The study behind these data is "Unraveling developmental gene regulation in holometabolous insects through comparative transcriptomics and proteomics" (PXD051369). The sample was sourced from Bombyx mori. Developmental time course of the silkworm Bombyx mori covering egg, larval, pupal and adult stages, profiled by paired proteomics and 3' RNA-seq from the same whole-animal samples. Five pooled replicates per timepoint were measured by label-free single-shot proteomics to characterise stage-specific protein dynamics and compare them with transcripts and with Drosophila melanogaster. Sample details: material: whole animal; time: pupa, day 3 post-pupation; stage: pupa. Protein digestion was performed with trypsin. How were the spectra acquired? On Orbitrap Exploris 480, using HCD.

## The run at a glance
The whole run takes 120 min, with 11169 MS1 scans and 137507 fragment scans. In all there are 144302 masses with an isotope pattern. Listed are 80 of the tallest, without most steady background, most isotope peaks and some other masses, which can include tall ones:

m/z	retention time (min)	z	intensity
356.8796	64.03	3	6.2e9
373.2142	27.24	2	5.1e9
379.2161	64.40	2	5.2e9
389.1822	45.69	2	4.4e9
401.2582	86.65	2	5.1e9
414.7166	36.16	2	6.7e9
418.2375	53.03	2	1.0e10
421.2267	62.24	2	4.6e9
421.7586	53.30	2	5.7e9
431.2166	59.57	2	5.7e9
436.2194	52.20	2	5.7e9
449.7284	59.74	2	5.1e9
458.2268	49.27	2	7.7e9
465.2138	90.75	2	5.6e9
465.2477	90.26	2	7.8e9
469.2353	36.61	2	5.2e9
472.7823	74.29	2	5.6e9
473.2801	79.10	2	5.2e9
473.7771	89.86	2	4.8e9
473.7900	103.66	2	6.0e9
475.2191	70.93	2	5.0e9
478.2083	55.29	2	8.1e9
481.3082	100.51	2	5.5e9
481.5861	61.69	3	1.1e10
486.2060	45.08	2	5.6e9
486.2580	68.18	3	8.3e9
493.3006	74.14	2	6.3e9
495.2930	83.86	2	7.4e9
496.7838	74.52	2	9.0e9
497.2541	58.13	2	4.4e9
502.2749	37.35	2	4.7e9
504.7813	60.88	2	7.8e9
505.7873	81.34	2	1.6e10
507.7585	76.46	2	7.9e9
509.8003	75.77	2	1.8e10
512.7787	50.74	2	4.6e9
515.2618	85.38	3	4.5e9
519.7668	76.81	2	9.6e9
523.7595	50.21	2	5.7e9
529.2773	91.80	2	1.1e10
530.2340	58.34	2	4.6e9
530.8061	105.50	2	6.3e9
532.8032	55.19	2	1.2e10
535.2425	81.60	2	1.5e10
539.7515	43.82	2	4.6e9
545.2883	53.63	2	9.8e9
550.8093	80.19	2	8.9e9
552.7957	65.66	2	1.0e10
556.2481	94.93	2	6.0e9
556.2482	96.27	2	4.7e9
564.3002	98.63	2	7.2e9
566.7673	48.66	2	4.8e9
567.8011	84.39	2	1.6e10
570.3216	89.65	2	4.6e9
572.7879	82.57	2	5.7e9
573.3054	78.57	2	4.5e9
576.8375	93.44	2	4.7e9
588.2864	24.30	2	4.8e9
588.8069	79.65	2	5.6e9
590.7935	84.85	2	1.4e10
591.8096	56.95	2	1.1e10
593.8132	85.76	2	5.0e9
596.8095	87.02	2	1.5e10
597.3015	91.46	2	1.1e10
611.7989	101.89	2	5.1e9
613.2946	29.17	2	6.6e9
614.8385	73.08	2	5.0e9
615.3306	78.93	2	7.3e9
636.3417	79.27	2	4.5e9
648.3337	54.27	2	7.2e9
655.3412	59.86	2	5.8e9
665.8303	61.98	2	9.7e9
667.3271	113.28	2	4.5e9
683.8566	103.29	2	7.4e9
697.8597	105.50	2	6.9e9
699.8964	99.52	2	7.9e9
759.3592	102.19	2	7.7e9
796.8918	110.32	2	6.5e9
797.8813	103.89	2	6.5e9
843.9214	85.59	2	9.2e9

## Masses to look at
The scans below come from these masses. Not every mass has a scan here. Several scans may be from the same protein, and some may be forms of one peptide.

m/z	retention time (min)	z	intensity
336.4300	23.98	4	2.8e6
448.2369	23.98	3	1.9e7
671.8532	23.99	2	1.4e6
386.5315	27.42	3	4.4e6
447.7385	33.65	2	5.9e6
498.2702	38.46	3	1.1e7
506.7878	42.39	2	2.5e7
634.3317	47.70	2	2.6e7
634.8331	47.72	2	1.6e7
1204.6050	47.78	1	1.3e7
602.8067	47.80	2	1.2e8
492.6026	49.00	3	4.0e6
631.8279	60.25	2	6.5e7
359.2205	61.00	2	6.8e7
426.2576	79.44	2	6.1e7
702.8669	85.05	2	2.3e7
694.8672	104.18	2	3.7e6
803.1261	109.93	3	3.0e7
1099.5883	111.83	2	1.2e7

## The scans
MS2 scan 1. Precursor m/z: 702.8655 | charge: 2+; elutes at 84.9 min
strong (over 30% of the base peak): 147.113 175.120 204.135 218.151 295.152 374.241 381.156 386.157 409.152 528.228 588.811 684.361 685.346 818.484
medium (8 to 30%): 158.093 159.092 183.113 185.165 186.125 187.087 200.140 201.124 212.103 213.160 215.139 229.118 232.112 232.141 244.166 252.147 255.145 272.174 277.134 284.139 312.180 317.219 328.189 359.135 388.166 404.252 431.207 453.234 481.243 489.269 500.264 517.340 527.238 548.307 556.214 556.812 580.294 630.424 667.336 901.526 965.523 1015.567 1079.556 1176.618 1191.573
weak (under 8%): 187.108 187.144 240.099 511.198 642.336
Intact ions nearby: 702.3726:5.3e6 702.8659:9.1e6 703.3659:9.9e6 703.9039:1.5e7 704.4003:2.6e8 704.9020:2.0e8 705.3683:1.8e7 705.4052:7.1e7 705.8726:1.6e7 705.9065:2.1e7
Top hit: IDPNM(+15.99)GMLLSVAK
Certainty: 0.98
Source protein: FERM domain-containing protein (A0A8R2R863)
Identified fragments:
147.113 y1
200.140 y2-H2O
201.124 a2
218.151 y2
229.118 b2
317.219 y3
404.252 y4
517.340 y5
556.812 y11-CH4SO++
580.294 y11-NH3++
588.811 y11++
630.424 y6
818.484 y8
901.526 y9-CH4SO
965.523 y9
1015.567 y10-CH4SO
1079.556 y10
1176.618 y11

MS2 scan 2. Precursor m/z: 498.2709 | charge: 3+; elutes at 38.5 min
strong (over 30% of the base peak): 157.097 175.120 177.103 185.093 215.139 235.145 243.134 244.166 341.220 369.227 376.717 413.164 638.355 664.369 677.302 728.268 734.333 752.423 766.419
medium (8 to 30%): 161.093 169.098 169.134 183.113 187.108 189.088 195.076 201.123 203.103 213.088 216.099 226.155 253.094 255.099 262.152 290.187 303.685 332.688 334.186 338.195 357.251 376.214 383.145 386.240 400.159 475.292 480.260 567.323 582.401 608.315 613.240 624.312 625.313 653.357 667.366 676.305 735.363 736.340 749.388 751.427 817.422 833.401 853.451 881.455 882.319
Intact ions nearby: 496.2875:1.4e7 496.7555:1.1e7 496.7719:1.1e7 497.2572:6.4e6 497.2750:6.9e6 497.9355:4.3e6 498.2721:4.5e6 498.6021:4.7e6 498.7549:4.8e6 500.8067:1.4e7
Top hit: SPVKPTM(+15.99)APPEPPK selected as M+1
Certainty: 0.65
Source protein: FERM domain-containing protein (A0A8R2R863), if the peptide is right
Identified fragments:
157.097 a2
185.093 b2
226.155 y2-H2O
244.166 y2
332.688 y6++
341.220 y3
664.369 y6

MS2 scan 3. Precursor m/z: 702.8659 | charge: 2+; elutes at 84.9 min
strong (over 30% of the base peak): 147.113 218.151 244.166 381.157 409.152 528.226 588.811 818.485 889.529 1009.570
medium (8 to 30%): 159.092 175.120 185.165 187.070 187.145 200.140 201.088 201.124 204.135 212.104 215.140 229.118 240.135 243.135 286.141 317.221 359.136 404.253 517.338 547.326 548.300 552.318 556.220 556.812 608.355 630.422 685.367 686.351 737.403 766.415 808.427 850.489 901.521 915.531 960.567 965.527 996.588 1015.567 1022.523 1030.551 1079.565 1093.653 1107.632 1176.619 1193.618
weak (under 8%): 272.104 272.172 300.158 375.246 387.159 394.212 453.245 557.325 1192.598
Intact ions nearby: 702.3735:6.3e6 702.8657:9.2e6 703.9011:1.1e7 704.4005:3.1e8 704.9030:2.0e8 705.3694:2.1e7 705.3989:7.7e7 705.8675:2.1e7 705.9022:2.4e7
The same precursor as scan 1 and at about the same time. The peaks in common include that scan's y4, y5, y6, y8, y9, y10, y11 and y11++.
Top hit: IDPNM(+15.99)GMLLSVAK
Certainty: 0.98
Source protein: FERM domain-containing protein (A0A8R2R863)
Identified fragments:
147.113 y1
200.140 y2-H2O
201.124 a2
218.151 y2
229.118 b2
317.221 y3
404.253 y4
517.338 y5
556.812 y11-CH4SO++
588.811 y11++
630.422 y6
818.485 y8
901.521 y9-CH4SO
965.527 y9
1015.567 y10-CH4SO
1079.565 y10
1176.619 y11

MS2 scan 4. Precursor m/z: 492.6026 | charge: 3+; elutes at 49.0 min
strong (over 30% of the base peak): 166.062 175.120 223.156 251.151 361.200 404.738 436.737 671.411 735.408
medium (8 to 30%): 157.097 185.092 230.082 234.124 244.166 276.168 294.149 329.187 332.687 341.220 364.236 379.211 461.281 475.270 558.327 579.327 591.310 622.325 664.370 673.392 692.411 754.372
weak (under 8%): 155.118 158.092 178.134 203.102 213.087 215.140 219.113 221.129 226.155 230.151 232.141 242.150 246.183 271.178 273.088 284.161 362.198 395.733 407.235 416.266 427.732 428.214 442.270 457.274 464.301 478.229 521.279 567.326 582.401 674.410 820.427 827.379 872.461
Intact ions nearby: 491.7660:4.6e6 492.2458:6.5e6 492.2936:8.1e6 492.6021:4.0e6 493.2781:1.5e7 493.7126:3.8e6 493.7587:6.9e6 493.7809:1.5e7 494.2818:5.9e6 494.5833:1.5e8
Top hit: SPVKPTMAPPEPPK
Certainty: 0.90
Source protein: FERM domain-containing protein (A0A8R2R863)
Identified fragments:
157.097 a2
185.092 b2
226.155 y2-H2O
244.166 y2
284.161 b3
332.687 y6++
341.220 y3
362.198 b7-H2O++
664.370 y6
735.408 y7

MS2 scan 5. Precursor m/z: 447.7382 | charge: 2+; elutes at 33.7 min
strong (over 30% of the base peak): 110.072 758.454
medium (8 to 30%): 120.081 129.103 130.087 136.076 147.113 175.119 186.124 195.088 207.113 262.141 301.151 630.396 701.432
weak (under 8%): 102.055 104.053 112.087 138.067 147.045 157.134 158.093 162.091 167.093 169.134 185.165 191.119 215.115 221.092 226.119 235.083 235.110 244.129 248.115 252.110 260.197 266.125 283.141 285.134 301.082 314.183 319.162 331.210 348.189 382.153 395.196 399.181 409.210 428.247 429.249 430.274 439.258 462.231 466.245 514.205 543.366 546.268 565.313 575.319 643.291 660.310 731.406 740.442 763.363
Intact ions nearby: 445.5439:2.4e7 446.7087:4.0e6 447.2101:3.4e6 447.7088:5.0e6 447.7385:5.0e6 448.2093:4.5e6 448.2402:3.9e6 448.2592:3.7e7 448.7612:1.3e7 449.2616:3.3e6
Top hit: YGVINSNK
Certainty: 0.90
Source protein: FERM domain-containing protein (A0A8R2R863)
Identified fragments:
129.103 y1-H2O
130.087 y1-NH3
136.076 Imm-Y
147.113 y1
221.092 b2
244.129 y2-NH3
348.189 y3
462.231 y4
575.319 y5
731.406 y7
Likely co-fragmented peptide: HGASLVVGR (2+, m/z 448.26): y1 175.119, b2 195.088, b3 266.125, y3 331.210, b5 466.245, y5 543.366, b6 565.313, y6 630.396, y7 701.432, y8 758.454

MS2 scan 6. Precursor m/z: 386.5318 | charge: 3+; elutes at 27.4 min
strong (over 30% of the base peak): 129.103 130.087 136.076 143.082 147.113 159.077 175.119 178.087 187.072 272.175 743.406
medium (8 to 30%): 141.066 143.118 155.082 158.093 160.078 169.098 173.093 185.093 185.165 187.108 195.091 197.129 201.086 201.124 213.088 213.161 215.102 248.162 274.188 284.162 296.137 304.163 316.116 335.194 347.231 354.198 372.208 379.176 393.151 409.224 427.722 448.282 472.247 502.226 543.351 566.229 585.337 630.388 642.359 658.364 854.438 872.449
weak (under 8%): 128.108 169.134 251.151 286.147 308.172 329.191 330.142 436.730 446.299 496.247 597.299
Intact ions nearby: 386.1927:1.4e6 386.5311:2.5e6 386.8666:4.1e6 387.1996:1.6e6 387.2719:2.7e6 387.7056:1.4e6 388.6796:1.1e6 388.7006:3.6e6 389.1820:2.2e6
Top hit: VDAETGHISTK
Certainty: 0.99
Source protein: FERM domain-containing protein (A0A8R2R863)
Identified fragments:
129.103 y1-H2O
130.087 y1-NH3
147.113 y1
187.108 a2
215.102 b2
248.162 y2
296.137 internal TGH
308.172 internal GHI
316.116 internal DAE
335.194 y3
372.208 y7++
427.722 y8-H2O++
436.730 y8++
448.282 y4
472.247 y9++
585.337 y5
642.359 y6
743.406 y7
854.438 y8-H2O
872.449 y8

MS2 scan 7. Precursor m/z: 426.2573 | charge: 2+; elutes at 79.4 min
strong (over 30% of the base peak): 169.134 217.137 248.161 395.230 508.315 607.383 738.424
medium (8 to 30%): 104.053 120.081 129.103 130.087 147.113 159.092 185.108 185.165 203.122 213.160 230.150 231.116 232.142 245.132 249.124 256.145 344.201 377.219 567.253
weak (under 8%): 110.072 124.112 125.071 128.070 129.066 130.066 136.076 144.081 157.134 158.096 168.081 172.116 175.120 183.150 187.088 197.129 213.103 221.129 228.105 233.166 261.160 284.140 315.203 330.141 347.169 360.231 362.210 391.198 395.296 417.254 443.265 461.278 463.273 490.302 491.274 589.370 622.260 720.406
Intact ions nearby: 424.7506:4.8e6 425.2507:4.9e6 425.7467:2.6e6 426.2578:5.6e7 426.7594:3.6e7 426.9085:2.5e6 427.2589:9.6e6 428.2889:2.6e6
Top hit: IMVIFTK
Certainty: 0.99
Source protein: FERM domain-containing protein (A0A8R2R863)
Identified fragments:
104.053 Imm-M
120.081 Imm-F
129.103 y1-H2O
130.087 y1-NH3
147.113 y1
185.165 internal VI-CO
203.122 internal MV-CO
213.160 internal VI
217.137 a2
221.129 internal FT-CO
230.150 y2-H2O
231.116 internal MV
233.166 internal IF-CO
245.132 b2
248.161 y2
249.124 internal FT
261.160 internal IF
344.201 b3
360.231 internal VIF
362.210 internal IFT
377.219 y3-H2O
395.230 y3
417.254 precursor-H2O++
461.278 internal VIFT
490.302 y4-H2O
508.315 y4
589.370 y5-H2O
607.383 y5
720.406 y6-H2O
738.424 y6

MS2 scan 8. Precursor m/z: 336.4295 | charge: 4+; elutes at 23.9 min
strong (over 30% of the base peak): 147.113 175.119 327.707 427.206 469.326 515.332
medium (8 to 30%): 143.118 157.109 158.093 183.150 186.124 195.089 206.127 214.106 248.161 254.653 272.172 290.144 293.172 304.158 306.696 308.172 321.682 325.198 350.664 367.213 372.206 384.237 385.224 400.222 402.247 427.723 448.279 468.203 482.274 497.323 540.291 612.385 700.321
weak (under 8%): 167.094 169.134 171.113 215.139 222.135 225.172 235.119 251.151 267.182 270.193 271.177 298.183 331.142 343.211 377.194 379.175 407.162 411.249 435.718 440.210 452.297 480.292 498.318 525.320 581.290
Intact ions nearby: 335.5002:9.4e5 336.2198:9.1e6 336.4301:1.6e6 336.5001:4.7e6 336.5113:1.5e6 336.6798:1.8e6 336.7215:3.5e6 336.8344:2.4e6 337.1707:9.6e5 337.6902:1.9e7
Compared with scan 6, the neutral mass is about 185.12 Da heavier. Shared peaks include scan 6's y1, y2, y4 and y7++. Moved by the same mass: scan 6's b2 to 400.222 (b4 here).
Top hit: GKVDAETGHISTK
Certainty: 0.90
Source protein: FERM domain-containing protein (A0A8R2R863)
Identified fragments:
147.113 y1
186.124 b2
248.161 y2
267.182 b3-H2O
293.172 y5++
321.682 y6++
372.206 y7++
400.222 b4
427.723 y8-H2O++
448.279 y4
Likely co-fragmented peptide: HGIC(+57.02)LHDR (3+, m/z 336.50): y1 175.119, b2 195.089, b3 308.172, y3 427.206, b4 468.203, y4 540.291, b5 581.290, y5 700.321

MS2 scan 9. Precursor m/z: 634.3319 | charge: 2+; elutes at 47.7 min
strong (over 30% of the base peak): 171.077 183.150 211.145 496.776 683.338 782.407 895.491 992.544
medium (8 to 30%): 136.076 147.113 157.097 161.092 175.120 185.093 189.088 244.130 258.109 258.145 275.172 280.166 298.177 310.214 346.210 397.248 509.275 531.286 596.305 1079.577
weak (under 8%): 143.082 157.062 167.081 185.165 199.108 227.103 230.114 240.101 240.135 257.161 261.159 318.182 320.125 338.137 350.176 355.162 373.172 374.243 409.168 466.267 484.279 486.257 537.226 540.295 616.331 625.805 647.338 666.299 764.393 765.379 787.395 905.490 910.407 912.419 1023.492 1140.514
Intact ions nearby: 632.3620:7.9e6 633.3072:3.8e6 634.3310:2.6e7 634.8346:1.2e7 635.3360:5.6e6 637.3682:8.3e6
Top hit: TSSPIVSSYAQK
Certainty: 0.99
Source protein: FERM domain-containing protein (A0A8R2R863)
Identified fragments:
136.076 Imm-Y
147.113 y1
157.097 internal SP-CO
161.092 a2
167.081 internal SP-H2O
171.077 b2-H2O
183.150 internal PI-CO
185.093 internal SP
189.088 b2
211.145 internal PI
257.161 y2-H2O
258.109 b3-H2O
258.145 y2-NH3
275.172 y2
280.166 internal SPI-H2O
298.177 internal SPI
310.214 internal PIV
320.125 internal SSY-H2O
338.137 internal SSY
346.210 y3
355.162 b4-H2O
373.172 b4
397.248 internal SPIV
484.279 internal PIVSS
486.257 b5
496.776 y9++
509.275 y4
531.286 y10-H2O++
540.295 y10++
596.305 y5
647.338 internal PIVSSY
683.338 y6
764.393 y7-H2O
765.379 y7-NH3
782.407 y7
895.491 y8
992.544 y9
1079.577 y10

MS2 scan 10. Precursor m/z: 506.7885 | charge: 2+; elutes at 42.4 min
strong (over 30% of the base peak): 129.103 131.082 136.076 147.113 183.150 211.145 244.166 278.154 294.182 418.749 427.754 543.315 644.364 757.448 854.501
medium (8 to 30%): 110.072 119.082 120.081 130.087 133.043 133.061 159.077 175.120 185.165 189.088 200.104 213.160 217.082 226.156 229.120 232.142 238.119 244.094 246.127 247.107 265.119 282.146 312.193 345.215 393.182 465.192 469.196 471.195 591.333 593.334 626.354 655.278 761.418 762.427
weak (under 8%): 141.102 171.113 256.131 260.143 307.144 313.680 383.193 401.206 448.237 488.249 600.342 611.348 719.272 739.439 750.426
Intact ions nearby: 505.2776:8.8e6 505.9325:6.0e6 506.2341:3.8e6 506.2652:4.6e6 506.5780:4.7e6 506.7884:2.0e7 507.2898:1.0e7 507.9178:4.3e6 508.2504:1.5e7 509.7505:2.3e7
Top hit: SAPLTPTTPK
Certainty: 0.99
Source protein: FERM domain-containing protein (A0A8R2R863)
Identified fragments:
129.103 y1-H2O
130.087 y1-NH3
131.082 a2
147.113 y1
159.077 b2
183.150 internal PL-CO
211.145 internal PL
226.156 y2-H2O
238.119 b3-H2O
244.166 y2
256.131 b3
294.182 internal PLT-H2O
312.193 internal PLT
313.680 y6-H2O++
345.215 y3
401.206 internal TPTT
418.749 y8-H2O++
427.754 y8++
543.315 y5
626.354 y6-H2O
644.364 y6
739.439 y7-H2O
757.448 y7
854.501 y8

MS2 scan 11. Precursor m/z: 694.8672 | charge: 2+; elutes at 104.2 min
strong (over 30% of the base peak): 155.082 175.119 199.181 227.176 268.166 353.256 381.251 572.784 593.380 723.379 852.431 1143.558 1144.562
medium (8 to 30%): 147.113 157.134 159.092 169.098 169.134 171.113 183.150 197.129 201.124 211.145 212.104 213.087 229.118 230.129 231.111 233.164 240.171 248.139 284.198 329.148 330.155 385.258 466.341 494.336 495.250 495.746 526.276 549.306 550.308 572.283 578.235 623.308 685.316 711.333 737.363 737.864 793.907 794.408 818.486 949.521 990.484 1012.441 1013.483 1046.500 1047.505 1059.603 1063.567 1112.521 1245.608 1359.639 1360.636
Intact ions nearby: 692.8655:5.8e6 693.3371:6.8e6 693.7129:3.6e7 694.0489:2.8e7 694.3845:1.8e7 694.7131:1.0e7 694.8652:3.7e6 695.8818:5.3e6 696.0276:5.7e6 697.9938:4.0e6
Compared with scan 1, the neutral mass is about 16.00 Da lighter. The peaks in common include that scan's b2, y1 and y8. Shifted by that mass: that scan's y9 to 949.521, y10 to 1063.567.
Top hit: IDPNMGMLLSVAK
Certainty: 0.90
Source protein: FERM domain-containing protein (A0A8R2R863)
Identified fragments:
147.113 y1
201.124 a2
229.118 b2
818.486 y8
949.521 y9
1063.567 y10

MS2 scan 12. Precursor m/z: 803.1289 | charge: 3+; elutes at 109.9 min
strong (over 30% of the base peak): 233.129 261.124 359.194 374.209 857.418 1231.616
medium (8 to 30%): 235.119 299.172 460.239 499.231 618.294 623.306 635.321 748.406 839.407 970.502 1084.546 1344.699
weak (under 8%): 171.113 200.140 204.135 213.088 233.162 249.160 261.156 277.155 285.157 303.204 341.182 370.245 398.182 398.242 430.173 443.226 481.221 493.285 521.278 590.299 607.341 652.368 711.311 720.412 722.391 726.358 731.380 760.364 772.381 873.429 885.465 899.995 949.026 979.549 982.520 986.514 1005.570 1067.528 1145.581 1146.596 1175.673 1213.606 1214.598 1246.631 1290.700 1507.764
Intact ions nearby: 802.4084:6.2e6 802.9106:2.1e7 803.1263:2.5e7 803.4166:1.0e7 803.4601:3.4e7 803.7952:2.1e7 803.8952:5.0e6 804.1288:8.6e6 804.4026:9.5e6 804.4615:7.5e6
Top hit: LGQVIVVGTHIDPVVEVTTFVGK
Certainty: 0.90
Source protein: FERM domain-containing protein (A0A8R2R863)
Identified fragments:
171.113 b2
204.135 y2
299.172 b3
303.204 y3
370.245 a4
398.242 b4
652.368 y6
949.026 y18++
979.549 y9
1005.570 y19++
1175.673 y11
1290.700 y12

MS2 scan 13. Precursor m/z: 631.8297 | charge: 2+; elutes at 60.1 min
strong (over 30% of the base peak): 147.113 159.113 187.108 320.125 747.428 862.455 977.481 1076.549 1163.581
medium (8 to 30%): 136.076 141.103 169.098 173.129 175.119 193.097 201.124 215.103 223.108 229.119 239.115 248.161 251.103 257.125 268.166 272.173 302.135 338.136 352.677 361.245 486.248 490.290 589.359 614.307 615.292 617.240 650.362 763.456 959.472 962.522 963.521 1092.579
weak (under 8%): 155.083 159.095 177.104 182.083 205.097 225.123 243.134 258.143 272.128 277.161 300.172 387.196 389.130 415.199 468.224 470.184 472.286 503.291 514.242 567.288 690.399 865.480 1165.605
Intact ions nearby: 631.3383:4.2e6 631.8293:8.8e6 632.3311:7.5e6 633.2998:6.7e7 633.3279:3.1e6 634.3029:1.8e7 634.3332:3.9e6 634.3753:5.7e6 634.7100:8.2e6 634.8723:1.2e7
Top hit: VSVDDGTVELTK
Certainty: 0.99
Source protein: FERM domain-containing protein (A0A8R2R863)
Identified fragments:
147.113 y1
159.113 a2
169.098 b2-H2O
173.129 internal TV-CO
187.108 b2
201.124 internal TV
215.103 internal VD
225.123 internal EL-H2O
229.119 internal VE
243.134 internal EL
248.161 y2
258.143 internal GTV
268.166 b3-H2O
302.135 internal SVD
361.245 y3
389.130 internal DDGT
490.290 y4
589.359 y5
690.399 y6
747.428 y7
862.455 y8
959.472 y9-H2O
977.481 y9
1076.549 y10
1163.581 y11

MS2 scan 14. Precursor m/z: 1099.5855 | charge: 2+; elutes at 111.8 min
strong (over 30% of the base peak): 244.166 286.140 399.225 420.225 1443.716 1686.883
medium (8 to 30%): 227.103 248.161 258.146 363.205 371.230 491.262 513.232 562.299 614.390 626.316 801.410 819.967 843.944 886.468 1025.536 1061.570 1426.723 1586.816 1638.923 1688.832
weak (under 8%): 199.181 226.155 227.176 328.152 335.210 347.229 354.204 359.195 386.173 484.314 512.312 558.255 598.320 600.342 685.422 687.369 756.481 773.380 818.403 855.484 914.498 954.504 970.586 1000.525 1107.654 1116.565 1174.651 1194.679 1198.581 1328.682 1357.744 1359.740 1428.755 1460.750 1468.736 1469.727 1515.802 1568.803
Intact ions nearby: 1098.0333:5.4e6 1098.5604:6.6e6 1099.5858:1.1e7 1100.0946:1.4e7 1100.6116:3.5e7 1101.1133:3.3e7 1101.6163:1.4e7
Top hit: DGIILPETGQIFINSGAIDPK
Certainty: 0.99
Source protein: FERM domain-containing protein (A0A8R2R863)
Identified fragments:
199.181 internal II-CO
226.155 y2-H2O
227.103 internal PE
227.176 internal II
244.166 y2
258.146 a3
286.140 b3
328.152 internal PET
359.195 y3
371.230 a4
399.225 b4
484.314 a5
512.312 b5
513.232 internal PETGQ
600.342 y6
626.316 internal PETGQI
687.369 y7
801.410 y8
843.944 y16++
914.498 y9
1061.570 y10
1174.651 y11
1359.740 y13
1686.883 y16

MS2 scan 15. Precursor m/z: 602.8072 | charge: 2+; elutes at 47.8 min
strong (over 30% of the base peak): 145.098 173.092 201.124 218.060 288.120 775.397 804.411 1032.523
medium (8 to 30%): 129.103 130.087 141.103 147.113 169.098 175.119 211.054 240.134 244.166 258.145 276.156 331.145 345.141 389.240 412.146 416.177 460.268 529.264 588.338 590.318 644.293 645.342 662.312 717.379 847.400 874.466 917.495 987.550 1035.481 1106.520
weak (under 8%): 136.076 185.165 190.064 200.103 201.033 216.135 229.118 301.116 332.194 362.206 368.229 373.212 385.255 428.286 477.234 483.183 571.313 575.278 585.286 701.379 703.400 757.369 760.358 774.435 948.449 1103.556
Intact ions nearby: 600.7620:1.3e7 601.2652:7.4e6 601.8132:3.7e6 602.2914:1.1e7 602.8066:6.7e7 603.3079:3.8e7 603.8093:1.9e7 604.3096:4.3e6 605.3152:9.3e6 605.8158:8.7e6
Top hit: GC(+57.02)IVLSDGAGQK
Certainty: 0.90
Source protein: FERM domain-containing protein (A0A8R2R863)
Identified fragments:
129.103 y1-H2O
130.087 y1-NH3
147.113 y1
190.064 a2
218.060 b2
258.145 y2-NH3
301.116 internal DGAG
331.145 b3
332.194 y3
575.278 y6
662.312 y7
775.397 y8
874.466 y9
987.550 y10

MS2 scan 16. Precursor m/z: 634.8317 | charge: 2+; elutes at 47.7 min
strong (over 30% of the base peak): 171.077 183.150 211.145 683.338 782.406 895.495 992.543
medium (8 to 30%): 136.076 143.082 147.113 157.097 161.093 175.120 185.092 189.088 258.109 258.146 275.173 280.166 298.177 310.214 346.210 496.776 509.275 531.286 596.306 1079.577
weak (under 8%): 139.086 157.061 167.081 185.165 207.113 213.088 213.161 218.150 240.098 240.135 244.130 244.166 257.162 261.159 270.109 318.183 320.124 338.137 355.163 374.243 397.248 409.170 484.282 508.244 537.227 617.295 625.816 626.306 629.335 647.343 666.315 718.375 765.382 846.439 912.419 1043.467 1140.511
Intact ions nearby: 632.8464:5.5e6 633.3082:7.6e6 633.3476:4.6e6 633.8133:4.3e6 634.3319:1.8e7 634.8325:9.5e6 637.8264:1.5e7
Top hit: TSSPIVSSYAQK selected as M+1
Certainty: 0.99
Source protein: FERM domain-containing protein (A0A8R2R863)
Identified fragments:
136.076 Imm-Y
147.113 y1
157.097 internal SP-CO
161.093 a2
167.081 internal SP-H2O
171.077 b2-H2O
183.150 internal PI-CO
185.092 internal SP
185.165 internal IV-CO
189.088 b2
211.145 internal PI
213.161 internal IV
257.162 y2-H2O
258.109 b3-H2O
258.146 y2-NH3
275.173 y2
280.166 internal SPI-H2O
298.177 internal SPI
310.214 internal PIV
320.124 internal SSY-H2O
338.137 internal SSY
346.210 y3
355.163 b4-H2O
397.248 internal SPIV
409.170 internal SSYA
496.776 y9++
509.275 y4
531.286 y10-H2O++
596.306 y5
625.816 precursor-NH3++
647.343 internal PIVSSY
666.315 y6-NH3
683.338 y6
765.382 y7-NH3
782.406 y7
895.495 y8
992.543 y9
1079.577 y10

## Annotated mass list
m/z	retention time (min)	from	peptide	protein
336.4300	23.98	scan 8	GKVDAETGHISTK	FERM domain-containing protein (A0A8R2R863)
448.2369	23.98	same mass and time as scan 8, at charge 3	GKVDAETGHISTK	FERM domain-containing protein (A0A8R2R863)
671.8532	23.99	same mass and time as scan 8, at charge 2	GKVDAETGHISTK	FERM domain-containing protein (A0A8R2R863)
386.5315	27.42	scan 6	VDAETGHISTK	FERM domain-containing protein (A0A8R2R863)
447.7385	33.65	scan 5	YGVINSNK	FERM domain-containing protein (A0A8R2R863)
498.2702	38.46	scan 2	SPVKPTM(+15.99)APPEPPK selected as M+1 (uncertain)	FERM domain-containing protein (A0A8R2R863), if the peptide is right
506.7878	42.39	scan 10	SAPLTPTTPK	FERM domain-containing protein (A0A8R2R863)
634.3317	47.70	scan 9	TSSPIVSSYAQK	FERM domain-containing protein (A0A8R2R863)
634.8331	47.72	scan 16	TSSPIVSSYAQK selected as M+1	FERM domain-containing protein (A0A8R2R863)
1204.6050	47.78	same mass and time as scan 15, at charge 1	GC(+57.02)IVLSDGAGQK	FERM domain-containing protein (A0A8R2R863)
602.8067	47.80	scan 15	GC(+57.02)IVLSDGAGQK	FERM domain-containing protein (A0A8R2R863)
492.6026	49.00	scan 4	SPVKPTMAPPEPPK	FERM domain-containing protein (A0A8R2R863)
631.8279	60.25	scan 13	VSVDDGTVELTK	FERM domain-containing protein (A0A8R2R863)
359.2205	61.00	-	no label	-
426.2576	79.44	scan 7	IMVIFTK	FERM domain-containing protein (A0A8R2R863)
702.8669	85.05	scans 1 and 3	IDPNM(+15.99)GMLLSVAK	FERM domain-containing protein (A0A8R2R863)
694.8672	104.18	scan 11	IDPNMGMLLSVAK	FERM domain-containing protein (A0A8R2R863)
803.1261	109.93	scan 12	LGQVIVVGTHIDPVVEVTTFVGK	FERM domain-containing protein (A0A8R2R863)
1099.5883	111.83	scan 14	DGIILPETGQIFINSGAIDPK	FERM domain-containing protein (A0A8R2R863)

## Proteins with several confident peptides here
- Scans 1, 3, 4, 5, 6, 7, 8, 9, 10, 11, 12, 13, 14, 15 and 16: 12 peptides of FERM domain-containing protein (A0A8R2R863). These scans cover residues 2073-2108, 2114-2120, 2152-2171, 2175-2195, 2199-2211, 2233-2257 and 2305-2327 of its 3034 residues. Scan 2 may belong here too.